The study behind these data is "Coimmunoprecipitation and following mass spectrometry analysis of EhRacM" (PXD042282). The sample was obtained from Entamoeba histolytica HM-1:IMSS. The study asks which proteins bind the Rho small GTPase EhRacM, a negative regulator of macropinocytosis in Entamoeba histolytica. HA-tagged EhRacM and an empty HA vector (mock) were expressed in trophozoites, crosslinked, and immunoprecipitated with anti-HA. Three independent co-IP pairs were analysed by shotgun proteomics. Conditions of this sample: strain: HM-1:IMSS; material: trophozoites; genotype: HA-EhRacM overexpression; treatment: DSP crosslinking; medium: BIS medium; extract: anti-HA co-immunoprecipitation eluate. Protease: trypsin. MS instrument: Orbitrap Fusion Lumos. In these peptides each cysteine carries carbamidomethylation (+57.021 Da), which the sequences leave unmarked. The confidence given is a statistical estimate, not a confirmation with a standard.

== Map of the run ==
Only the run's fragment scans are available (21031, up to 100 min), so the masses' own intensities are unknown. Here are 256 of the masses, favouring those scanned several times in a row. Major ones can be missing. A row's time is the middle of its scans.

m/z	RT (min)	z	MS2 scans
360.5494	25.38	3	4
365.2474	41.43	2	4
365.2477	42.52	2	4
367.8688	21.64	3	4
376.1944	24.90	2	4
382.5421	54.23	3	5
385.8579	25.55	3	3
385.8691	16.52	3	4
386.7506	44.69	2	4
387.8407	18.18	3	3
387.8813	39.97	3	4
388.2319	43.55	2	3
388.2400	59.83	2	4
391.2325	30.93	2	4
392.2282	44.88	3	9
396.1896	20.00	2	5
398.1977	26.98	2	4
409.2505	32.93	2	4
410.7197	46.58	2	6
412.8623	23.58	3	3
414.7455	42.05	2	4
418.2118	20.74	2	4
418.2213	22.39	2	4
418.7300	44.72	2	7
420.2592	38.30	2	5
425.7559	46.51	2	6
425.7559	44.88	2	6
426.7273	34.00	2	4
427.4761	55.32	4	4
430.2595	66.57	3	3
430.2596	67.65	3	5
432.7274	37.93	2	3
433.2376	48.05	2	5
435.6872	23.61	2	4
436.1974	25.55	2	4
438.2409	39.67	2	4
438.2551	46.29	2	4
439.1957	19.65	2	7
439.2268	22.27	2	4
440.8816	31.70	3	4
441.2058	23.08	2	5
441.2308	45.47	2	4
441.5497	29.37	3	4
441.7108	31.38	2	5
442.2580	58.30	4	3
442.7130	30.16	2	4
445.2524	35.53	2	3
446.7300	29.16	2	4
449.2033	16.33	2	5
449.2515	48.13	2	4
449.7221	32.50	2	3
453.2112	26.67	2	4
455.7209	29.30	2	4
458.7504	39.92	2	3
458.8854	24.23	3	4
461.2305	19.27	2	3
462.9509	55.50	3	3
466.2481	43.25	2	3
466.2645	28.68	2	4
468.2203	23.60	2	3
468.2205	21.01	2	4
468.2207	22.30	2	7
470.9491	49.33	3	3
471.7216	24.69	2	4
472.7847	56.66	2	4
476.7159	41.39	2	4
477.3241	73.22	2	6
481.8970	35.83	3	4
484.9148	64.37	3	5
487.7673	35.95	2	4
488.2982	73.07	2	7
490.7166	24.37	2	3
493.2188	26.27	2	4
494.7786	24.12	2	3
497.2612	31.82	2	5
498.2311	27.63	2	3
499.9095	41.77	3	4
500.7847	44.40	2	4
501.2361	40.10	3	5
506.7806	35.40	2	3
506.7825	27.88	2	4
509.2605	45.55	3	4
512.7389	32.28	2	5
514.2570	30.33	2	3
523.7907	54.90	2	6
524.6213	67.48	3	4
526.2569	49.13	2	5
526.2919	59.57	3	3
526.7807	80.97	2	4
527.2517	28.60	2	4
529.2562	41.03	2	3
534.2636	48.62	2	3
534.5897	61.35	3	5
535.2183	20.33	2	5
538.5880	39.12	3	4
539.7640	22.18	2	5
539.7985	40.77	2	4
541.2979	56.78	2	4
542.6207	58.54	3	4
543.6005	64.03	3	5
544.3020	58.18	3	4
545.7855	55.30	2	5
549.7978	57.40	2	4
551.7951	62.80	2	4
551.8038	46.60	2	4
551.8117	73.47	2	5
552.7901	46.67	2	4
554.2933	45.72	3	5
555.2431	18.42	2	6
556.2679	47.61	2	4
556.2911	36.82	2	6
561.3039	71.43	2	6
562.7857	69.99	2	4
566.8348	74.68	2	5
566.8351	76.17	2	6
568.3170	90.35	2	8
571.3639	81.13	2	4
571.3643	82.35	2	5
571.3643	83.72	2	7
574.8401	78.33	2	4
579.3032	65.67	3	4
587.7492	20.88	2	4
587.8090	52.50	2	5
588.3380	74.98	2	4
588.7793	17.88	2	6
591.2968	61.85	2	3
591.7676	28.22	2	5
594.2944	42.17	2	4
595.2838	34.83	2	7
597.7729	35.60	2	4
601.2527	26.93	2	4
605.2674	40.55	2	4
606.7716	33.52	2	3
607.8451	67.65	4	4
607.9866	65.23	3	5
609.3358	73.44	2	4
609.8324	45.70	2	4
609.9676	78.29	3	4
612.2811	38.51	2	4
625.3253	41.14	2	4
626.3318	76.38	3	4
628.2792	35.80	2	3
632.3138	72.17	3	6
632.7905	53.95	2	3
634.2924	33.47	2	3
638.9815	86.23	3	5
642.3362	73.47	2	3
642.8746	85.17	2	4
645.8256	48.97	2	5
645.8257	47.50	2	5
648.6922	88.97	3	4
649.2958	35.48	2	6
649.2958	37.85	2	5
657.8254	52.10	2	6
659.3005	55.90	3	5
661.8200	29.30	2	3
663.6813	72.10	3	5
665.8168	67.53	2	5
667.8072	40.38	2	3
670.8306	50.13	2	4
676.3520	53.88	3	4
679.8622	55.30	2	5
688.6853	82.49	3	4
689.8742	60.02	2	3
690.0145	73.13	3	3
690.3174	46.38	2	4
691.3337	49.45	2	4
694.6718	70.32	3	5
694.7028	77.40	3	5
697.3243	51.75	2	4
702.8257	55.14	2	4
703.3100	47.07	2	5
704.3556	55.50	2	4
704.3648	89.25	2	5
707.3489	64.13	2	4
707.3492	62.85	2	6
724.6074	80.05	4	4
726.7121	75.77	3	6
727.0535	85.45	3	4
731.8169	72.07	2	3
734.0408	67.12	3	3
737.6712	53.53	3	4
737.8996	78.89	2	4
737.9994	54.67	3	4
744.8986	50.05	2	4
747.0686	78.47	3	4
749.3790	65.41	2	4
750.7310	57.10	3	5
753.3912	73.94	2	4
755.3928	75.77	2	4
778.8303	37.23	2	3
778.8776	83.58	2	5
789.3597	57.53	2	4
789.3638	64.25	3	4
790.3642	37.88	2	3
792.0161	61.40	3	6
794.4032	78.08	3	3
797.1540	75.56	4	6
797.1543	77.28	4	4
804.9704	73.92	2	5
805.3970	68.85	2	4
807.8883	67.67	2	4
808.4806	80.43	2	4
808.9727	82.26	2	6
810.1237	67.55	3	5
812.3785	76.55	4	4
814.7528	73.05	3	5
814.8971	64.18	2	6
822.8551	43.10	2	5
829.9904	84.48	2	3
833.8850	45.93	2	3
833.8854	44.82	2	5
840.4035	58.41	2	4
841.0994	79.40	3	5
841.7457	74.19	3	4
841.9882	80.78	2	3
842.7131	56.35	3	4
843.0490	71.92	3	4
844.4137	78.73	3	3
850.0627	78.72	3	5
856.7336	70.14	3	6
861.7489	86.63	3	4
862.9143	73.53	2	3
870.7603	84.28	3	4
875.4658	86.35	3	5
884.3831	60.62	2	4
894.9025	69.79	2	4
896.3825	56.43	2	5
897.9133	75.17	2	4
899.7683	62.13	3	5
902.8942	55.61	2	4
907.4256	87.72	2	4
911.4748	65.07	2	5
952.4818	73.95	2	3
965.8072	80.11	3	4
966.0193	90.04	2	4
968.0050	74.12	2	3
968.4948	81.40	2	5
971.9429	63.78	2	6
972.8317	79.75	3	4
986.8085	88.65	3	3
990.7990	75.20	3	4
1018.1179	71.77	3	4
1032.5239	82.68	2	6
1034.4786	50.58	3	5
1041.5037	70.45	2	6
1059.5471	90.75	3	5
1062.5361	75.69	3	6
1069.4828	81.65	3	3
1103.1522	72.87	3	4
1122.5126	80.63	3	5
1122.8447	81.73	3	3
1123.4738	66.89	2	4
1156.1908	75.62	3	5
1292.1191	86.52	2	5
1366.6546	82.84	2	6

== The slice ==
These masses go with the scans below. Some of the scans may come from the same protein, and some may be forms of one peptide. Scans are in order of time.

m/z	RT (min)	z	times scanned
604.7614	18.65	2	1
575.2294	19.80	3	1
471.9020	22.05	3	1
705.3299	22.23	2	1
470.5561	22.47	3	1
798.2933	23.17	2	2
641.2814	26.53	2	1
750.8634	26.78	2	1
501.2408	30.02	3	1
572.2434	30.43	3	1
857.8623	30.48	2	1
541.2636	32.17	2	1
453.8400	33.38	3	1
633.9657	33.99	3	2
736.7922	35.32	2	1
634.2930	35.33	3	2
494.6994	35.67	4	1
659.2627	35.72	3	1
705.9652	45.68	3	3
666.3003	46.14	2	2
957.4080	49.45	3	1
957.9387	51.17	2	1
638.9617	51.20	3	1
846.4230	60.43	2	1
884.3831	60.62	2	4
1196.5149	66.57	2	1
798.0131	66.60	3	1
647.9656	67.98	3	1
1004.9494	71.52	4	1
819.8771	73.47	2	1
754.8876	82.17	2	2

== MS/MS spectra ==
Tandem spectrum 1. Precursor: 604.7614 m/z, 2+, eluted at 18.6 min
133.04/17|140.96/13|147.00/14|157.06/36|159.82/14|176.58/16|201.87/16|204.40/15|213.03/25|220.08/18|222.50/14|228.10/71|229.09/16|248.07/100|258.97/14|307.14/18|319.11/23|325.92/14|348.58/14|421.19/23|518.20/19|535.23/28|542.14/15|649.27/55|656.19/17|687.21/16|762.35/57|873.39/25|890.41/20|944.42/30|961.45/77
Rank 1: SCAQLNNNCK
Confidence: very strong, 99%
Assigned peaks:
mz,ion
133.04,imm(C(cam))
220.08,a_2
229.09,internal NN
248.07,b_2
307.14,y_2
319.11,b_3
421.19,y_3
518.20,y_4-NH3
535.23,y_4
649.27,y_5
762.35,y_6
873.39,y_7-NH3
890.41,y_7
944.42,y_8-NH3
961.45,y_8

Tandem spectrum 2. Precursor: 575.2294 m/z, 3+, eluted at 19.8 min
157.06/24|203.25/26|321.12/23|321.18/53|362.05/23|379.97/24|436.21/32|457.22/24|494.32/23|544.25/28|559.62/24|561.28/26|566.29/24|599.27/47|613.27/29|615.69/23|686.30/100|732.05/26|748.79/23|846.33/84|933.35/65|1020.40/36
Rank 1: KCPASCSSCSYDSSK
Confidence: very strong, 99%
Assigned peaks:
mz,ion
321.18,y_3
436.21,y_4
457.22,b_4
544.25,b_5
599.27,y_5
686.30,y_6
846.33,y_7
933.35,y_8
1020.40,y_9

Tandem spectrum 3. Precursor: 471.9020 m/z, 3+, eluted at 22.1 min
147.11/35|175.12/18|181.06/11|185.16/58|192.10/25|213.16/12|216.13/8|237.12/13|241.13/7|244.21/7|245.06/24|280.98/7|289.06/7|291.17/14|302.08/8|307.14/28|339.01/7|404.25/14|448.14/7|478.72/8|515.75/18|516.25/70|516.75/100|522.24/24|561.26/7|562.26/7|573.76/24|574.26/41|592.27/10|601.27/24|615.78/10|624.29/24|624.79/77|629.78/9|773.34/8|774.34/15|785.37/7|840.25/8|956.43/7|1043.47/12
Rank 1: VLGTSGNNHQVCK
Confidence: very strong, 99%
Assigned peaks:
mz,ion
147.11,y_1
185.16,a_2
213.16,b_2
307.14,y_2
478.72,y_8++
522.24,y_9++
592.27,y_11-H2O++
601.27,y_11++
785.37,y_6
956.43,y_8
1043.47,y_9

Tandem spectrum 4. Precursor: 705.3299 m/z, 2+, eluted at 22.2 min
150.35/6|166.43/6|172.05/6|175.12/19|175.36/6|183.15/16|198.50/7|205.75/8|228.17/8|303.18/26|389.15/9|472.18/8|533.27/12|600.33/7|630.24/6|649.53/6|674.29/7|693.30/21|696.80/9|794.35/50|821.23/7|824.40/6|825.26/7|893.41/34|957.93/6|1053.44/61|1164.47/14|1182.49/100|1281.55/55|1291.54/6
Rank 1: KVECVTCTEQR
Confidence: very strong, 99%
Assigned peaks:
mz,ion
175.12,y_1
228.17,b_2
303.18,y_2
389.15,internal VEC
533.27,y_4
693.30,y_5
794.35,y_6
893.41,y_7
1053.44,y_8
1164.47,y_9-H2O
1182.49,y_9
1281.55,y_10

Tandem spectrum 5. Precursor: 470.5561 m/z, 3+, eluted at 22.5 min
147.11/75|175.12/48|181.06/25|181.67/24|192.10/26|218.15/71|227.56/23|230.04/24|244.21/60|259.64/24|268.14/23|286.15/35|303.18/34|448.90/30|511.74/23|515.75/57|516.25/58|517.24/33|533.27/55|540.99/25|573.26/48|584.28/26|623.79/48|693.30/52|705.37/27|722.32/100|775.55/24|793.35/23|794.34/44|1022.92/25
Same neutral mass as scan 4, at another charge and at about the same time. The peaks in common include scan 4's y_1, y_2, y_4, y_5 and y_6.
Rank 1: KVECVTCTEQR
Confidence: very strong, 99%
Assigned peaks:
mz,ion
175.12,y_1
286.15,y_2-NH3
303.18,y_2
517.24,b_4
533.27,y_4
693.30,y_5
794.34,y_6

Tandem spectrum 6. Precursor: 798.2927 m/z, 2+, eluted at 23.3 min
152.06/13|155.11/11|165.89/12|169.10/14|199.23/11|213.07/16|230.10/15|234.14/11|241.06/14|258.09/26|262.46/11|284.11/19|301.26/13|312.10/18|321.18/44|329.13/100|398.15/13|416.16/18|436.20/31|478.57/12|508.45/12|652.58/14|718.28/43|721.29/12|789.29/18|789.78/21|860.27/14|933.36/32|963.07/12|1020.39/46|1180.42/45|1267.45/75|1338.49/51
Compared with scan 2, this peptide measures about 128.10 Da lighter. Recurring here: that scan's y_3, y_4, y_8 and y_9. Moved by the same mass: that scan's b_4 to 329.13 (b_3 here), b_5 to 416.16 (b_4 here).
Rank 1: CPASCSSCSYDSSK
Confidence: very strong, 99%
Assigned peaks:
mz,ion
169.10,internal PA
230.10,a_2
234.14,y_2
258.09,b_2
321.18,y_3
329.13,b_3
398.15,b_4-H2O
416.16,b_4
436.20,y_4
718.28,y_13++
789.29,prec-H2O++
789.78,prec-NH3++
933.36,y_8
1020.39,y_9
1180.42,y_10
1267.45,y_11
1338.49,y_12

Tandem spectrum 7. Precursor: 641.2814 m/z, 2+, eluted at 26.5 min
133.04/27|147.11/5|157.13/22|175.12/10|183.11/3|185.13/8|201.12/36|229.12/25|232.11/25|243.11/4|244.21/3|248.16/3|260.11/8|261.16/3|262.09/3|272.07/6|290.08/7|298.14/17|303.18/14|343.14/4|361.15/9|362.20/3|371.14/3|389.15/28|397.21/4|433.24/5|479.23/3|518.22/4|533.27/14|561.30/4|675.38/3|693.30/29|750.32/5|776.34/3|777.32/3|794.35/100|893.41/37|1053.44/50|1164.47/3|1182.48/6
Relative to scan 4, the neutral mass is about 128.10 Da lighter. The peaks in common include that scan's y_1, y_2, y_4, y_5, y_6, y_7, y_8 and y_9.
Rank 1: VECVTCTEQR
Confidence: very strong, 99%
Assigned peaks:
mz,ion
133.04,imm(C(cam))
175.12,y_1
201.12,a_2
229.12,b_2
232.11,internal CV-CO
260.11,internal CV
262.09,internal TC
272.07,internal EC-H2O
290.08,internal EC
303.18,y_2
361.15,a_3
371.14,b_3-H2O
389.15,b_3
518.22,y_8-H2O++
533.27,y_4
693.30,y_5
776.34,y_6-H2O
777.32,y_6-NH3
794.35,y_6
893.41,y_7
1053.44,y_8
1164.47,y_9-H2O
1182.48,y_9

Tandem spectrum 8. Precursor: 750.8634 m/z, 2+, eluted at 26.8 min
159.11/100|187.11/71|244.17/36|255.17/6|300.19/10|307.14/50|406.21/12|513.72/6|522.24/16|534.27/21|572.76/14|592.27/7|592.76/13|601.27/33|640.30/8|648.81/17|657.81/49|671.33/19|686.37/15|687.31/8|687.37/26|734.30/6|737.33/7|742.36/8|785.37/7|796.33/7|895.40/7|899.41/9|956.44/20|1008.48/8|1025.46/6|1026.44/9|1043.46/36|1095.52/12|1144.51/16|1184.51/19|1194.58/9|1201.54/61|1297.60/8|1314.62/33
Relative to scan 3, the neutral mass is about 87.03 Da heavier. The peaks in common include that scan's y_2, y_6, y_8, y_9, y_9++ and y_11++. Shifted by that mass: scan 3's b_2 to 300.19 (b_3 here).
Rank 1: SVLGTSGNNHQVCK
Confidence: very strong, 99%
Assigned peaks:
mz,ion
159.11,a_2
187.11,b_2
300.19,b_3
307.14,y_2
406.21,y_3
513.72,y_9-NH3++
522.24,y_9++
534.27,y_4
572.76,y_10++
592.27,y_11-H2O++
592.76,y_11-NH3++
601.27,y_11++
648.81,y_12-H2O++
657.81,y_12++
671.33,y_5
742.36,prec-NH3++
785.37,y_6
899.41,y_7
956.44,y_8
1025.46,y_9-H2O
1026.44,y_9-NH3
1043.46,y_9
1095.52,b_11
1144.51,y_10
1184.51,y_11-NH3
1194.58,b_12
1201.54,y_11
1297.60,y_12-NH3
1314.62,y_12

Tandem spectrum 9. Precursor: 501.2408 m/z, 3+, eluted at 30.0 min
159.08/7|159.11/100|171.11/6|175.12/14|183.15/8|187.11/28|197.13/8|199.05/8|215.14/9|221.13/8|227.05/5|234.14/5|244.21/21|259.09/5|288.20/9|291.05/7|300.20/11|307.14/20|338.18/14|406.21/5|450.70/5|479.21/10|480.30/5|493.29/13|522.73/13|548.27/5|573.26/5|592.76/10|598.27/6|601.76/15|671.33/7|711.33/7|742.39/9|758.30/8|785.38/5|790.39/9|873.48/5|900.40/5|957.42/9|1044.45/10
Compared with scan 8, this peptide measures about 0.99 Da heavier. Recurring here: scan 8's b_2, y_2, y_3, y_5 and y_6. Shifted by that mass, divided by the ion's charge: that scan's y_7 to 900.40, y_8 to 957.42, y_9 to 1044.45, y_9++ to 522.73, y_10++ to 573.26.
Rank 1: SVLGTSGN(+0.98)NHQVCK
Confidence: strong, 90%
Other possibilities: SVLGTSGNN(+0.98)HQVCK (very weak, 10%)
Same sequence; the site is what is uncertain.
Assigned peaks for the leading candidate:
mz,ion
159.08,internal GT
159.11,a_2
171.11,internal LG
187.11,b_2
307.14,y_2
406.21,y_3
450.70,y_7++
479.21,y_8++
522.73,y_9++
573.26,y_10++
592.76,y_11-H2O++
601.76,y_11++
671.33,y_5
785.38,y_6
900.40,y_7
957.42,y_8
1044.45,y_9

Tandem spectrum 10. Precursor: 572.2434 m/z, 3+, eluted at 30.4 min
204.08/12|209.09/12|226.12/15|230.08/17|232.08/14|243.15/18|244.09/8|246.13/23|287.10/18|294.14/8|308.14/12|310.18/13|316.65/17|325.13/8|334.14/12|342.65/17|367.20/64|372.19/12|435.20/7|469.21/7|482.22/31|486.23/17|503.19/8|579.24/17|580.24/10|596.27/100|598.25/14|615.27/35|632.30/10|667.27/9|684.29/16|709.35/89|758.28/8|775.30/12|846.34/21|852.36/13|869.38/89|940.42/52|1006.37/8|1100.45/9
Rank 1: NKENECACINDGYK
Confidence: very strong, 99%
Assigned peaks:
mz,ion
204.08,internal CA-CO
226.12,b_2-NH3
230.08,internal ND
232.08,internal CA
243.15,b_2
244.09,internal EN
287.10,internal NDG
308.14,b_5++
310.18,y_2
367.20,y_3
372.19,b_3
435.20,y_7++
469.21,b_4-NH3
482.22,y_4
486.23,b_4
503.19,internal CIND
579.24,y_5-NH3
596.27,y_5
598.25,b_5-NH3
615.27,b_5
709.35,y_6
758.28,b_6-NH3
775.30,b_6
846.34,b_7
852.36,y_7-NH3
869.38,y_7
940.42,y_8
1006.37,b_8
1100.45,y_9

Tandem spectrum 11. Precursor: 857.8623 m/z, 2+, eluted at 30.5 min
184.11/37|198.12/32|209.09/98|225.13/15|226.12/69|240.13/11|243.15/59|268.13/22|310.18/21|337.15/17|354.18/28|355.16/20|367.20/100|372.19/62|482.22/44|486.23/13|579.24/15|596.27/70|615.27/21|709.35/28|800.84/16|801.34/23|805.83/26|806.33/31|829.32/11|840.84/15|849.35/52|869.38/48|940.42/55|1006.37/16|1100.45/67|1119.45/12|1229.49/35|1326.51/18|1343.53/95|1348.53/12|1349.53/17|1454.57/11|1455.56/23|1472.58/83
Same neutral mass as scan 10, in a different charge state and at about the same time. Recurring here: scan 10's y_2, y_3, y_4, y_5, y_6, y_7, y_8 and y_9.
Rank 1: NKENECACINDGYK
Confidence: very strong, 99%
Assigned peaks:
mz,ion
225.13,b_2-H2O
226.12,b_2-NH3
243.15,b_2
310.18,y_2
354.18,b_3-H2O
355.16,b_3-NH3
367.20,y_3
372.19,b_3
482.22,y_4
486.23,b_4
579.24,y_5-NH3
596.27,y_5
615.27,b_5
709.35,y_6
800.84,y_13++
801.34,y_13++ 13C
829.32,b_7-NH3
849.35,prec-NH3++
869.38,y_7
940.42,y_8
1006.37,b_8
1100.45,y_9
1119.45,b_9
1229.49,y_10
1326.51,y_11-NH3
1343.53,y_11
1348.53,b_11
1349.53,b_11 13C
1454.57,y_12-H2O
1455.56,y_12-NH3
1472.58,y_12

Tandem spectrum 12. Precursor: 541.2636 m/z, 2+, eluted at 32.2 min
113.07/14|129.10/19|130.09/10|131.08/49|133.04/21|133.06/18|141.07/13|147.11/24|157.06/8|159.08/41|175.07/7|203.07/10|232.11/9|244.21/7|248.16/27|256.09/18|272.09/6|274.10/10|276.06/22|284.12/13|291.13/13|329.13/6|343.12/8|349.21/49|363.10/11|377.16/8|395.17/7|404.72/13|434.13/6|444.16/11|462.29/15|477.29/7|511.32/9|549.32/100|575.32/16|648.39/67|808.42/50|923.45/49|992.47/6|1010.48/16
Rank 1: ASDCVSITTK
Confidence: very strong, 99%
Assigned peaks:
mz,ion
129.10,y_1-H2O
130.09,y_1-NH3
131.08,a_2
133.04,imm(C(cam))
141.07,b_2-H2O
147.11,y_1
159.08,b_2
175.07,internal SD-CO
203.07,internal SD
248.16,y_2
256.09,b_3-H2O
274.10,b_3
276.06,internal DC
349.21,y_3
363.10,internal SDC
404.72,y_7++
434.13,b_4
462.29,y_4
549.32,y_5
648.39,y_6
808.42,y_7
923.45,y_8
992.47,y_9-H2O
1010.48,y_9

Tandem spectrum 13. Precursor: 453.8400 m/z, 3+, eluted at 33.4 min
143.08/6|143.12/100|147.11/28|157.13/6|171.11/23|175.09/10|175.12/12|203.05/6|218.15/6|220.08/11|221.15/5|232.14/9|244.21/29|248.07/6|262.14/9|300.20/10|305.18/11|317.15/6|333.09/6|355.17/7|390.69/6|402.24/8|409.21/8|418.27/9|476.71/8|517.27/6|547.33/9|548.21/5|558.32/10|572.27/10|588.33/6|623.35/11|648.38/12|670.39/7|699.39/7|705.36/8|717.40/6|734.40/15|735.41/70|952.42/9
Rank 1: CSCGDAHYFDK
Confidence: very strong, 99%
Assigned peaks:
mz,ion
147.11,y_1
220.08,a_2
248.07,b_2
262.14,y_2
333.09,internal CGD
355.17,y_5++
390.69,y_6++
409.21,y_3
476.71,y_8++
548.21,y_9-NH3++
572.27,y_4
952.42,y_8

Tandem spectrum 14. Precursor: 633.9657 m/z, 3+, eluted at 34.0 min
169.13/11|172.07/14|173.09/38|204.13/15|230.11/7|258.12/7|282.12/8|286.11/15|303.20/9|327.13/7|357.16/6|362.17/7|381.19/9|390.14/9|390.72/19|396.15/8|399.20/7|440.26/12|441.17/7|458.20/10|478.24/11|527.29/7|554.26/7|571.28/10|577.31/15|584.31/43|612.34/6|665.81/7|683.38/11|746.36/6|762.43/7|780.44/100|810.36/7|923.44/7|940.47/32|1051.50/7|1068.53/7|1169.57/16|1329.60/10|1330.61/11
Rank 1: TANGNICTQCPVGSHVGK
Confidence: very strong, 99%
Assigned peaks:
mz,ion
172.07,internal NG
173.09,b_2
204.13,y_2
230.11,internal TQ
282.12,internal GSH
286.11,internal NGN
303.20,y_3
327.13,b_4-NH3
357.16,internal CPV
381.19,internal VGSH
390.14,internal CTQ
390.72,y_8++
399.20,internal NGNI
440.26,y_4
441.17,b_5-NH3
458.20,b_5
478.24,internal PVGSH
527.29,y_5
554.26,b_6-NH3
571.28,b_6
577.31,internal PVGSHV
584.31,y_6
683.38,y_7
762.43,y_8-H2O
780.44,y_8
923.44,y_9-NH3
940.47,y_9
1051.50,y_10-NH3
1068.53,y_10
1169.57,y_11
1329.60,y_12
1330.61,y_12 13C

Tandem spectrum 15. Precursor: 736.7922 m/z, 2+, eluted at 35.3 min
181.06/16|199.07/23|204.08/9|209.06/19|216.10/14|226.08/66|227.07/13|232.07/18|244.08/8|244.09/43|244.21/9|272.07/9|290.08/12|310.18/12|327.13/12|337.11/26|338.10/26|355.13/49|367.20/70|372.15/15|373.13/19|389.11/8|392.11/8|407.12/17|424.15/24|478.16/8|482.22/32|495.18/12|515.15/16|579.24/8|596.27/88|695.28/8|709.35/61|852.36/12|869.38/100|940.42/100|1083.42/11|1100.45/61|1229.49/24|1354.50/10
Compared with scan 10, this peptide measures about 242.14 Da lighter. The peaks in common include that scan's y_2, y_3, y_4, y_5, y_6, y_7, y_8 and y_9. Moved by the same mass: scan 10's b_4 to 244.09 (b_2 here), b_5 to 373.13 (b_3 here).
Rank 1: ENECACINDGYK
Confidence: very strong, 99%
Assigned peaks:
mz,ion
204.08,internal CA-CO
216.10,a_2
226.08,b_2-H2O
227.07,b_2-NH3
232.07,internal CA
244.09,b_2
272.07,internal EC-H2O
290.08,internal EC
310.18,y_2
355.13,b_3-H2O
367.20,y_3
373.13,b_3
392.11,internal CAC
482.22,y_4
515.15,b_4-H2O
579.24,y_5-NH3
596.27,y_5
709.35,y_6
852.36,y_7-NH3
869.38,y_7
940.42,y_8
1083.42,y_9-NH3
1100.45,y_9
1229.49,y_10

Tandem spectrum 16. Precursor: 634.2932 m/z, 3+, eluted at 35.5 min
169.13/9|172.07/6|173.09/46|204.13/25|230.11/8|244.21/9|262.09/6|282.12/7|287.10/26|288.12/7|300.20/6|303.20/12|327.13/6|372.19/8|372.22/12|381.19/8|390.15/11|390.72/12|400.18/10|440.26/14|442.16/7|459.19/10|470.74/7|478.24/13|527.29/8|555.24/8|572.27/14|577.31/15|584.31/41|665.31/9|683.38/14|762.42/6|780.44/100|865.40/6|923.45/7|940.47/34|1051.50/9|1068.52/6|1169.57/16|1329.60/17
Against scan 14, this peptide measures about 0.98 Da heavier. Recurring here: scan 14's y_6, y_7, y_8, y_8++, y_9, y_10, y_11 and y_12. Shifted by that mass: that scan's b_5 to 459.19, b_6 to 572.27.
Rank 1: TAN(+0.98)GNICTQCPVGSHVGK
Confidence: very strong, 99%
Assigned peaks:
mz,ion
172.07,internal GN
173.09,b_2
204.13,y_2
230.11,internal TQ
262.09,internal CT
282.12,internal GSH
287.10,internal N(+0.98)GN
288.12,b_3
303.20,y_3
327.13,b_4-H2O
381.19,internal VGSH
390.15,internal CTQ
390.72,y_8++
400.18,internal N(+0.98)GNI
440.26,y_4
442.16,b_5-NH3
459.19,b_5
470.74,y_9++
478.24,internal PVGSH
527.29,y_5
555.24,b_6-NH3
572.27,b_6
577.31,internal PVGSHV
584.31,y_6
665.31,y_12++
683.38,y_7
762.42,y_8-H2O
780.44,y_8
923.45,y_9-NH3
940.47,y_9
1051.50,y_10-NH3
1068.52,y_10
1169.57,y_11
1329.60,y_12

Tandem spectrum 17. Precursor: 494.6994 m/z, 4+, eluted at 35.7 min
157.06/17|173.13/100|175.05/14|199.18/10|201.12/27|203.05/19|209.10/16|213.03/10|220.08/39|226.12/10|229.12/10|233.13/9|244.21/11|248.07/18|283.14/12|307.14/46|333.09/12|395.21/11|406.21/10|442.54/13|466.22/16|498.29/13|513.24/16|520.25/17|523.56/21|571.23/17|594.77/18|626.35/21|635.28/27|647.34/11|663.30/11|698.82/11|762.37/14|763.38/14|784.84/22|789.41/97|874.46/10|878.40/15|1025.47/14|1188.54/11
Compared with scan 13, the neutral mass is about 616.27 Da heavier. Recurring here: that scan's b_2. Moved by the same mass, divided by the ion's charge: scan 13's y_1 to 763.38 (y_6 here), y_2 to 878.40 (y_7 here), y_3 to 1025.47 (y_8 here), y_4 to 1188.54 (y_9 here), y_5++ to 663.30 (y_10++ here).
Rank 1: CSCGDAHYFDKDNVCK
Confidence: very strong, 99%
Assigned peaks:
mz,ion
209.10,internal AH
220.08,a_2
248.07,b_2
307.14,y_2
333.09,internal CGD
406.21,y_3
442.54,y_10+++
466.22,y_11+++
513.24,y_8++
520.25,y_4
523.56,y_13+++
594.77,y_9++
635.28,y_5
663.30,y_10++
698.82,y_11++
763.38,y_6
784.84,y_13++
878.40,y_7
1025.47,y_8
1188.54,y_9

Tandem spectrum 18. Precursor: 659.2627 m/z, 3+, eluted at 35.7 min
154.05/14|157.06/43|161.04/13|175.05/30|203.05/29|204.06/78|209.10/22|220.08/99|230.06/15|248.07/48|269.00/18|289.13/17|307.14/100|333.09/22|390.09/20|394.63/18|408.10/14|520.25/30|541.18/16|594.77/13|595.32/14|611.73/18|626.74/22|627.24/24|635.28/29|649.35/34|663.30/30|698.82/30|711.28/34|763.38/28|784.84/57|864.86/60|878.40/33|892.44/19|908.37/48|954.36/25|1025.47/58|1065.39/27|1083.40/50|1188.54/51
Same neutral mass as scan 17, at another charge and at about the same time. Shared peaks include scan 17's y_6, y_7, y_8, y_9, y_9++, y_10++, y_11++ and y_13++.
Rank 1: CSCGDAHYFDKDNVCK
Confidence: very strong, 99%
Assigned peaks:
mz,ion
209.10,internal AH
220.08,a_2
230.06,b_2-H2O
248.07,b_2
289.13,y_2-H2O
307.14,y_2
333.09,internal CGD
390.09,b_3-H2O
394.63,b_7++
408.10,b_3
520.25,y_4
594.77,y_9++
635.28,y_5
663.30,y_10++
698.82,y_11++
763.38,y_6
784.84,y_13++
864.86,y_14++
878.40,y_7
908.37,y_15++
1025.47,y_8
1188.54,y_9

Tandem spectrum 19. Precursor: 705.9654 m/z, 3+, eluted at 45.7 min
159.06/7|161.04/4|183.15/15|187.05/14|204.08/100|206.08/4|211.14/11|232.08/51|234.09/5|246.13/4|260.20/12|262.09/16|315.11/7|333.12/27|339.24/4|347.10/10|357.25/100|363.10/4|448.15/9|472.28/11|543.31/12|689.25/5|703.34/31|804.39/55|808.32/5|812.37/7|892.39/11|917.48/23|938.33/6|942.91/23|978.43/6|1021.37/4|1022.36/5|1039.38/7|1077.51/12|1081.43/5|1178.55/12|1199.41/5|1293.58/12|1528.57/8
Rank 1: CATCSDKDTCLTCADPLK
Confidence: very strong, 99%
Assigned peaks:
mz,ion
183.15,internal PL-CO
204.08,a_2
211.14,internal PL
232.08,b_2
234.09,internal TC-CO
260.20,y_2
262.09,internal TC
315.11,b_3-H2O
333.12,b_3
339.24,y_3-H2O
347.10,internal CAD
357.25,y_3
363.10,internal CSD
448.15,internal TCAD
472.28,y_4
543.31,y_5
703.34,y_6
804.39,y_7
812.37,y_14++
892.39,y_15++
917.48,y_8
938.33,b_8
942.91,y_16++
978.43,y_17++
1021.37,b_9-H2O
1039.38,b_9
1077.51,y_9
1178.55,y_10
1199.41,b_10
1293.58,y_11

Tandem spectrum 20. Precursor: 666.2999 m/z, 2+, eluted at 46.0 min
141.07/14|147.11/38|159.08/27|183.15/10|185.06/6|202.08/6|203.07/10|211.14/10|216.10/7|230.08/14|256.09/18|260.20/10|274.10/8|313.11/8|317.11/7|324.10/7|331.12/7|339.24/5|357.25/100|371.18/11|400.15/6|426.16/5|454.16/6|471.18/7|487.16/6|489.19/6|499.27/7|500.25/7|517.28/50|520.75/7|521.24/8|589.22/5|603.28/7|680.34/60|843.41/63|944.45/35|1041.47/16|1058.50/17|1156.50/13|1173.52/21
Rank 1: ASDNTYYCPLK
Confidence: very strong, 99%
Assigned peaks:
mz,ion
141.07,b_2-H2O
147.11,y_1
159.08,b_2
183.15,internal PL-CO
185.06,internal SD-H2O
202.08,internal DN-CO
203.07,internal SD
211.14,internal PL
216.10,internal NT
230.08,internal DN
256.09,b_3-H2O
260.20,y_2
274.10,b_3
313.11,internal DNT-H2O
317.11,internal SDN
324.10,internal YC
331.12,internal DNT
339.24,y_3-H2O
357.25,y_3
371.18,internal CPL
471.18,b_5-H2O
487.16,internal YYC
489.19,b_5
499.27,y_4-H2O
500.25,y_4-NH3
517.28,y_4
520.75,y_8-H2O++
521.24,y_8-NH3++
680.34,y_5
843.41,y_6
944.45,y_7
1041.47,y_8-NH3
1058.50,y_8
1156.50,y_9-NH3
1173.52,y_9

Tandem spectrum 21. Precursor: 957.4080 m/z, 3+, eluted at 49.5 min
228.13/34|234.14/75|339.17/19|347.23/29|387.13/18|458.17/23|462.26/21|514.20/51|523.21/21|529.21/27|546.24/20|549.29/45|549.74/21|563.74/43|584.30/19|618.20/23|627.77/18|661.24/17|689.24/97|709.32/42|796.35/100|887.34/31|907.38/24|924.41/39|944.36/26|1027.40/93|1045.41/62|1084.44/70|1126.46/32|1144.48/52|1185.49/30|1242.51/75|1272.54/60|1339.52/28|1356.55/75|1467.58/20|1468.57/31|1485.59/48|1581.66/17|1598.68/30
Rank 1: APECACPTGTVQLENGTCQSCSDLSK
Confidence: very strong, 99%
Assigned peaks:
mz,ion
228.13,internal VQ
234.14,y_2
347.23,y_3
387.13,internal PEC
458.17,b_4
462.26,y_4
529.21,b_5
549.29,y_5
584.30,internal PTGTVQ
618.20,internal PECAC
661.24,a_6
689.24,b_6
709.32,y_6
796.35,y_7
887.34,b_8
907.38,y_8-NH3
924.41,y_8
944.36,b_9
1027.40,b_10-H2O
1045.41,b_10
1084.44,y_9
1126.46,b_11-H2O
1144.48,b_11
1185.49,y_10
1242.51,y_11
1272.54,b_12
1339.52,y_12-NH3
1356.55,y_12
1467.58,y_13-H2O
1468.57,y_13-NH3
1485.59,y_13
1581.66,y_14-NH3
1598.68,y_14

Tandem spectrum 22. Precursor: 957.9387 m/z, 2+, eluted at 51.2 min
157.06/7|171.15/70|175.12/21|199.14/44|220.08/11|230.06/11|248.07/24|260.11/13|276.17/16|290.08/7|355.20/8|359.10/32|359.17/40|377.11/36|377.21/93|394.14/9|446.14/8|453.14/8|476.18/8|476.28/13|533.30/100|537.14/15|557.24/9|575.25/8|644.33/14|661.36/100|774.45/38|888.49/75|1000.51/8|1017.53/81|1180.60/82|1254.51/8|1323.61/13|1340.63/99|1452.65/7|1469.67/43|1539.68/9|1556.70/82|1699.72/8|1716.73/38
Rank 1: VVCSECYENIQGVTTR
Confidence: very strong, 99%
Assigned peaks:
mz,ion
171.15,a_2
175.12,y_1
199.14,b_2
220.08,internal CS-CO
230.06,internal CS-H2O
248.07,internal CS
260.11,internal VC
276.17,y_2
290.08,internal EC
359.10,internal CSE-H2O
359.17,b_3
377.11,internal CSE
377.21,y_3
453.14,internal ECY
476.18,internal VCSE
476.28,y_4
533.30,y_5
537.14,internal CSEC
557.24,b_5-H2O
575.25,b_5
644.33,y_6-NH3
661.36,y_6
774.45,y_7
888.49,y_8
1000.51,y_9-NH3
1017.53,y_9
1180.60,y_10
1254.51,b_10
1323.61,y_11-NH3
1340.63,y_11
1452.65,y_12-NH3
1469.67,y_12
1539.68,y_13-NH3
1556.70,y_13
1716.73,y_14

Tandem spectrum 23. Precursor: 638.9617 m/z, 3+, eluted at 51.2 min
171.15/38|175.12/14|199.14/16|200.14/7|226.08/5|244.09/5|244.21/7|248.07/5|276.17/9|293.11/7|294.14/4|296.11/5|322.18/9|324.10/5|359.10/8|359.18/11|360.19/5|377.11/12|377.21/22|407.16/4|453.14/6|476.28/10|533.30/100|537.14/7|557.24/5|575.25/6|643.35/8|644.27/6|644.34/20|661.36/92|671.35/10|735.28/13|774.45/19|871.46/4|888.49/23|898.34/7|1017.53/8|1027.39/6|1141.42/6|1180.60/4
The same neutral mass as scan 22, at another charge and at about the same time. Shared peaks include that scan's y_3, y_4, y_5, y_6, y_7, y_8, y_9 and y_10.
Rank 1: VVCSECYENIQGVTTR
Confidence: very strong, 99%
Assigned peaks:
mz,ion
171.15,a_2
175.12,y_1
199.14,b_2
226.08,internal EN-H2O
244.09,internal EN
248.07,internal CS
276.17,y_2
293.11,internal YE
296.11,internal CY-CO
322.18,y_6-H2O++
324.10,internal CY
359.10,internal CSE-H2O
359.18,b_3
360.19,y_3-NH3
377.11,internal CSE
377.21,y_3
407.16,internal YEN
453.14,internal ECY
476.28,y_4
533.30,y_5
537.14,internal CSEC
557.24,b_5-H2O
575.25,b_5
643.35,y_6-H2O
644.34,y_6-NH3
661.36,y_6
735.28,b_6
774.45,y_7
871.46,y_8-NH3
888.49,y_8
898.34,b_7
1017.53,y_9
1027.39,b_8
1141.42,b_9
1180.60,y_10

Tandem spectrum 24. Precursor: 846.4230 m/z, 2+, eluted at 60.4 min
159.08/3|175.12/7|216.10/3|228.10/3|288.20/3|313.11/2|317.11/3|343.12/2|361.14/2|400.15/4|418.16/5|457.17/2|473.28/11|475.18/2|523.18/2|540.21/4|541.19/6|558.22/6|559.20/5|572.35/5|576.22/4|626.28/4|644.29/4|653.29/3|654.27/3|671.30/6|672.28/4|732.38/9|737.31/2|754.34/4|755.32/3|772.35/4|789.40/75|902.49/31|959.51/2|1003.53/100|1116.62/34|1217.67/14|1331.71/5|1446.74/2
Rank 1: GTSDNTITIGCVGQLR
Confidence: very strong, 99%
Assigned peaks:
mz,ion
159.08,b_2
175.12,y_1
216.10,internal NT
228.10,b_3-H2O
288.20,y_2
317.11,internal SDN
343.12,b_4-H2O
361.14,b_4
418.16,internal TSDN
457.17,b_5-H2O
473.28,y_4
475.18,b_5
558.22,b_6-H2O
559.20,b_6-NH3
572.35,y_5
576.22,b_6
671.30,b_7-H2O
672.28,b_7-NH3
732.38,y_6
772.35,b_8-H2O
789.40,y_7
902.49,y_8
1003.53,y_9
1116.62,y_10
1217.67,y_11
1331.71,y_12
1446.74,y_13

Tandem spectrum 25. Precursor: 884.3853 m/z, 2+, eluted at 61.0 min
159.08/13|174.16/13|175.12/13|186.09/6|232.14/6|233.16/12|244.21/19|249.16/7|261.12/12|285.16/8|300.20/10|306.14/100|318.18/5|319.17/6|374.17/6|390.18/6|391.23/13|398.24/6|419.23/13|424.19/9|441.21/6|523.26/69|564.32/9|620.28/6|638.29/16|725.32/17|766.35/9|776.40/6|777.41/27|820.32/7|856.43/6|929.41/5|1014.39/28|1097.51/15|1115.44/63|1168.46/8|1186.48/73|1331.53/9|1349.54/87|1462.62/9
Rank 1: TGFIYATECSDGFSGR
Confidence: very strong, 99%
Assigned peaks:
mz,ion
159.08,b_2
175.12,y_1
232.14,y_2
306.14,b_3
318.18,internal GFI
319.17,y_3
391.23,a_4
419.23,b_4
523.26,y_5
620.28,y_6-H2O
638.29,y_6
725.32,y_7
1014.39,y_9
1115.44,y_10
1168.46,y_11-H2O
1186.48,y_11
1331.53,y_12-H2O
1349.54,y_12
1462.62,y_13

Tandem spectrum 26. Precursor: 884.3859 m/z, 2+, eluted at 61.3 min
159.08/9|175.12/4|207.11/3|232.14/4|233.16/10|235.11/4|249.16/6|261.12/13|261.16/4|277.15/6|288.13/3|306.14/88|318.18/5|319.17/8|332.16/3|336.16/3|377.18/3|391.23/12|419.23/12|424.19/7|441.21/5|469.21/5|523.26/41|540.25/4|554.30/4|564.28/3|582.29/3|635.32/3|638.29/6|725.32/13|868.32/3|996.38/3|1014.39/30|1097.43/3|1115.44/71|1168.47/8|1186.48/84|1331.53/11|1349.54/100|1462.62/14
Same precursor as scan 25 and at about the same time. The peaks in common include scan 25's y_5, y_6, y_7, y_9, y_10, y_11, y_12 and y_13.
Rank 1: TGFIYATECSDGFSGR
Confidence: very strong, 99%
Assigned peaks:
mz,ion
159.08,b_2
175.12,y_1
207.11,internal YA-CO
232.14,y_2
233.16,internal FI-CO
235.11,internal YA
249.16,internal IY-CO
261.16,internal FI
277.15,internal IY
288.13,b_3-H2O
306.14,b_3
318.18,internal GFI
319.17,y_3
336.16,internal YAT
391.23,a_4
419.23,b_4
523.26,y_5
554.30,a_5
564.28,b_5-H2O
582.29,b_5
635.32,b_6-H2O
638.29,y_6
725.32,y_7
868.32,y_8-NH3
996.38,y_9-H2O
1014.39,y_9
1097.43,y_10-H2O
1115.44,y_10
1168.47,y_11-H2O
1186.48,y_11
1331.53,y_12-H2O
1349.54,y_12
1462.62,y_13

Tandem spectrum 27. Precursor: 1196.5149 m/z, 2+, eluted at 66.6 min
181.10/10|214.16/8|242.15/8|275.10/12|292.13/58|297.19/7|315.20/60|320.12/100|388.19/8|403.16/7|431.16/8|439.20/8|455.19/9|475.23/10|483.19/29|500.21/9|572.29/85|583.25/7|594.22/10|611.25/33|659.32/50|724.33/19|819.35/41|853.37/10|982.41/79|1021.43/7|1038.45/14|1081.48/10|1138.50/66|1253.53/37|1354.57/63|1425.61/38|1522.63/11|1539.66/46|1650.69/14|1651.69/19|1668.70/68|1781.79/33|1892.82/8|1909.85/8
Rank 1: DGFYQIENATDGVYCSPCPAK
Confidence: very strong, 99%
Assigned peaks:
mz,ion
214.16,internal QI-CO
242.15,internal QI
292.13,a_3
297.19,y_3-H2O
315.20,y_3
320.12,b_3
439.20,internal FYQ
455.19,a_4
475.23,y_4
483.19,b_4
572.29,y_5
583.25,a_5
594.22,b_5-NH3
611.25,b_5
659.32,y_6
724.33,b_6
819.35,y_7
853.37,b_7
982.41,y_8
1021.43,b_9-NH3
1038.45,b_9
1081.48,y_9
1138.50,y_10
1253.53,y_11
1354.57,y_12
1425.61,y_13
1522.63,y_14-NH3
1539.66,y_14
1650.69,y_15-H2O
1651.69,y_15-H2O 13C
1668.70,y_15
1781.79,y_16
1892.82,y_17-NH3
1909.85,y_17

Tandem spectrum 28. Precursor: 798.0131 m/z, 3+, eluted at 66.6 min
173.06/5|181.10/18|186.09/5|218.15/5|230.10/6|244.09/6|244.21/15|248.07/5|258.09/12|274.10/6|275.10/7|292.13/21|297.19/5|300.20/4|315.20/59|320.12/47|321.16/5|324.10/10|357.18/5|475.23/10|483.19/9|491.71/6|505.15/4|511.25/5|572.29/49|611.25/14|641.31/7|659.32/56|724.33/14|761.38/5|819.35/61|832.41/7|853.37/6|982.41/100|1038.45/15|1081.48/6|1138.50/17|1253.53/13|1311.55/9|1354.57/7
The same neutral mass as scan 27, at another charge and at about the same time. The peaks in common include that scan's y_5, y_6, y_7, y_8, y_9, y_10, y_11 and y_12.
Rank 1: DGFYQIENATDGVYCSPCPAK
Confidence: very strong, 99%
Assigned peaks:
mz,ion
173.06,b_2
186.09,internal NA
218.15,y_2
230.10,internal PC-CO
244.09,internal EN
248.07,internal CS
258.09,internal PC
274.10,internal TDG
292.13,a_3
297.19,y_3-H2O
315.20,y_3
320.12,b_3
321.16,y_6-H2O++
324.10,internal YC
357.18,internal IEN
475.23,y_4
483.19,b_4
491.71,y_8++
505.15,internal CSPC
572.29,y_5
611.25,b_5
641.31,y_6-H2O
659.32,y_6
724.33,b_6
819.35,y_7
853.37,b_7
982.41,y_8
1038.45,b_9
1081.48,y_9
1138.50,y_10
1253.53,y_11
1311.55,b_12
1354.57,y_12

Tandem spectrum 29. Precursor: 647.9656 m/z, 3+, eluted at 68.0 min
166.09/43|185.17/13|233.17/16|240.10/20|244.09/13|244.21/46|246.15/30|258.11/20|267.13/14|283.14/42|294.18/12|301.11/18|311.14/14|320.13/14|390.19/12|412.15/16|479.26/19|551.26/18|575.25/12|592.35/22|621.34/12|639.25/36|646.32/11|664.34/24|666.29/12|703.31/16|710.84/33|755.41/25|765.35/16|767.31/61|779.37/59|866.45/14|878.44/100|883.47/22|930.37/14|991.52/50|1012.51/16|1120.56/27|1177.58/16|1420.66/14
Rank 1: M(+15.99)RGYDQYEQYLNAFK
Confidence: very strong, 99%
Assigned peaks:
mz,ion
294.18,y_2
320.13,b_5++
479.26,y_4
575.25,b_5-CH4SO
592.35,y_5
639.25,b_5
703.31,b_6-CH4SO
755.41,y_6
767.31,b_6
883.47,y_7
930.37,b_7
1012.51,y_8

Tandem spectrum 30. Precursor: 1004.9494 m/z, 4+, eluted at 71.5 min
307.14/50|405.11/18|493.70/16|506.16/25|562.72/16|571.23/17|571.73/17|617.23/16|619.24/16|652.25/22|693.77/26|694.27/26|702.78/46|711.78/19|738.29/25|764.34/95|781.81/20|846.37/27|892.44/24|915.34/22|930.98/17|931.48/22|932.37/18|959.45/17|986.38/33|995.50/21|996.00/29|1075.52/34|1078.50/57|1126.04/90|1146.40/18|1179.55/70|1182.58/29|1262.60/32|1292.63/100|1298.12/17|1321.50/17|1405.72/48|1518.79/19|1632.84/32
Rank 1: QSQYGHCAACSATACITCEDINLILTGEKPCTVCK
Confidence: very strong, 99%
Assigned peaks:
mz,ion
307.14,y_2
405.11,internal CED
493.70,b_9-NH3++
506.16,internal TCED
652.25,b_12-H2O++
702.78,b_13-H2O++
711.78,b_13++
738.29,b_14-H2O++
764.34,y_6
892.44,y_7
915.34,b_8-NH3
930.98,y_16++
931.48,y_16++ 13C
932.37,b_8
986.38,b_9-NH3
995.50,y_17++
996.00,y_17++ 13C
1075.52,y_18++
1078.50,y_9
1126.04,y_19++
1146.40,b_10-NH3
1179.55,y_10
1182.58,y_20++
1262.60,y_21++
1292.63,y_11
1298.12,y_22++
1321.50,b_12
1405.72,y_12
1518.79,y_13
1632.84,y_14

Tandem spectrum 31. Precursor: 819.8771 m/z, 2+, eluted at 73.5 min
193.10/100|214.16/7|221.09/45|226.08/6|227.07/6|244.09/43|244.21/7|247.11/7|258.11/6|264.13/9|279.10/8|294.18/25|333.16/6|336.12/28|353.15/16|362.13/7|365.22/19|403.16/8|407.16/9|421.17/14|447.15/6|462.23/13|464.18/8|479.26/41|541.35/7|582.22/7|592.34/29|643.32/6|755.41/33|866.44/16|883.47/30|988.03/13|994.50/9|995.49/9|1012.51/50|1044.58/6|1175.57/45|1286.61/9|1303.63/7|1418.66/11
Compared with scan 29, the neutral mass is about 303.14 Da lighter. Recurring here: scan 29's y_2, y_4, y_5, y_6, y_7 and y_8. Shifted by that mass: that scan's b_5 to 336.12 (b_3 here), b_6 to 464.18 (b_4 here).
Rank 1: GYDQYEQYLNAFK
Confidence: very strong, 99%
Assigned peaks:
mz,ion
193.10,a_2
221.09,b_2
244.09,internal DQ
258.11,internal EQ
279.10,internal YD
294.18,y_2
333.16,internal NAF
336.12,b_3
365.22,y_3
403.16,internal QYE-H2O
407.16,internal YDQ
421.17,internal QYE
447.15,b_4-NH3
462.23,y_4-NH3
464.18,b_4
479.26,y_4
592.34,y_5
643.32,y_10-H2O++
755.41,y_6
866.44,y_7-NH3
883.47,y_7
994.50,y_8-H2O
995.49,y_8-NH3
1012.51,y_8
1175.57,y_9
1286.61,y_10-NH3
1303.63,y_10
1418.66,y_11

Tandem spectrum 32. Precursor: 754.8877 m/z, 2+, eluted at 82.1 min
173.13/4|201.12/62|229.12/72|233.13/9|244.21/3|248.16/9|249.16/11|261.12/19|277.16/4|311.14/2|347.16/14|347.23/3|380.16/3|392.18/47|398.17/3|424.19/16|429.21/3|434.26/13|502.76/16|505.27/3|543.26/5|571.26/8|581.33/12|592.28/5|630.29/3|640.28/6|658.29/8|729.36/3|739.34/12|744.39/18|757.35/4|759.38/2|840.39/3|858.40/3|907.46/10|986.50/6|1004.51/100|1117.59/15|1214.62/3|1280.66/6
Rank 1: DLYLPYYFSVTK
Confidence: very strong, 99%
Assigned peaks:
mz,ion
201.12,a_2
229.12,b_2
233.13,internal PY-CO
248.16,y_2
249.16,internal LY-CO
261.12,internal PY
277.16,internal LY
311.14,internal YF
347.23,y_3
380.16,internal YFS-H2O
392.18,b_3
398.17,internal YFS
424.19,internal PYY
434.26,y_4
502.76,y_8++
505.27,b_4
571.26,internal PYYF
581.33,y_5
658.29,internal PYYFS
744.39,y_6
757.35,internal PYYFSV
907.46,y_7
986.50,y_8-H2O
1004.51,y_8
1117.59,y_9
1280.66,y_10

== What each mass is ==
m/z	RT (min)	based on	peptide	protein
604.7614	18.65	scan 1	SCAQLNNNCK	EGF-like domain-containing protein (A0A8U0WPN4)
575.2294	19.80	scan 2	KCPASCSSCSYDSSK	EGF-like domain-containing protein (A0A8U0WPN4)
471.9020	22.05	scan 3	VLGTSGNNHQVCK	EGF-like domain-containing protein (A0A8U0WPN4)
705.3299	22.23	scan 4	KVECVTCTEQR	EGF-like domain-containing protein (A0A8U0WPN4)
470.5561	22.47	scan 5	KVECVTCTEQR	EGF-like domain-containing protein (A0A8U0WPN4)
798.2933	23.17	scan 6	CPASCSSCSYDSSK	EGF-like domain-containing protein (A0A8U0WPN4)
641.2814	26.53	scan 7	VECVTCTEQR	EGF-like domain-containing protein (A0A8U0WPN4)
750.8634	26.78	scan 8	SVLGTSGNNHQVCK	EGF-like domain-containing protein (A0A8U0WPN4)
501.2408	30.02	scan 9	SVLGTSGN(+0.98)NHQVCK (site uncertain)	EGF-like domain-containing protein (A0A8U0WPN4)
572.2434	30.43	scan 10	NKENECACINDGYK	EGF-like domain-containing protein (A0A8U0WPN4)
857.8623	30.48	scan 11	NKENECACINDGYK	EGF-like domain-containing protein (A0A8U0WPN4)
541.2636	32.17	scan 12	ASDCVSITTK	EGF-like domain-containing protein (A0A8U0WPN4)
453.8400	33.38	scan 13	CSCGDAHYFDK	EGF-like domain-containing protein (A0A8U0WPN4)
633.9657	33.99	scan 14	TANGNICTQCPVGSHVGK	EGF-like domain-containing protein (A0A8U0WPN4)
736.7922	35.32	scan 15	ENECACINDGYK	EGF-like domain-containing protein (A0A8U0WPN4)
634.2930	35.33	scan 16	TAN(+0.98)GNICTQCPVGSHVGK	EGF-like domain-containing protein (A0A8U0WPN4)
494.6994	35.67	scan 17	CSCGDAHYFDKDNVCK	EGF-like domain-containing protein (A0A8U0WPN4)
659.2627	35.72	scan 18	CSCGDAHYFDKDNVCK	EGF-like domain-containing protein (A0A8U0WPN4)
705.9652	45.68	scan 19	CATCSDKDTCLTCADPLK	EGF-like domain-containing protein (A0A8U0WPN4)
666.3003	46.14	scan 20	ASDNTYYCPLK	EGF-like domain-containing protein (A0A8U0WPN4)
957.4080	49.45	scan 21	APECACPTGTVQLENGTCQSCSDLSK	EGF-like domain-containing protein (A0A8U0WPN4)
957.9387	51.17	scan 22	VVCSECYENIQGVTTR	EGF-like domain-containing protein (A0A8U0WPN4)
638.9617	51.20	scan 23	VVCSECYENIQGVTTR	EGF-like domain-containing protein (A0A8U0WPN4)
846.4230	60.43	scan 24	GTSDNTITIGCVGQLR	EGF-like domain-containing protein (A0A8U0WPN4)
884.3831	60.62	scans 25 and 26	TGFIYATECSDGFSGR	EGF-like domain-containing protein (A0A8U0WPN4)
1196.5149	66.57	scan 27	DGFYQIENATDGVYCSPCPAK	EGF-like domain-containing protein (A0A8U0WPN4)
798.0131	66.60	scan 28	DGFYQIENATDGVYCSPCPAK	EGF-like domain-containing protein (A0A8U0WPN4)
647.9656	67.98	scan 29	M(+15.99)RGYDQYEQYLNAFK	EGF-like domain-containing protein (A0A8U0WPN4)
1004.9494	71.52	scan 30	QSQYGHCAACSATACITCEDINLILTGEKPCTVCK	EGF-like domain-containing protein (A0A8U0WPN4)
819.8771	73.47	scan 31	GYDQYEQYLNAFK	EGF-like domain-containing protein (A0A8U0WPN4)
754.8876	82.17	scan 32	DLYLPYYFSVTK	EGF-like domain-containing protein (A0A8U0WPN4)

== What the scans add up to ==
- Scans 1, 2, 3, 4, 5, 6, 7, 8, 9, 10, 11, 12, 13, 14, 15, 16, 17, 18, 19, 20, 21, 22, 23, 24, 25, 26, 27, 28, 29, 30, 31 and 32: 24 peptides of EGF-like domain-containing protein (EHI_006980, A0A8U0WPN4). These scans cover residues 416-483, 503-512, 519-536, 540-570, 573-602, 613-622, 675-730, 742-752, 758-783, 799-814 and 845-862 of its 1101 residues.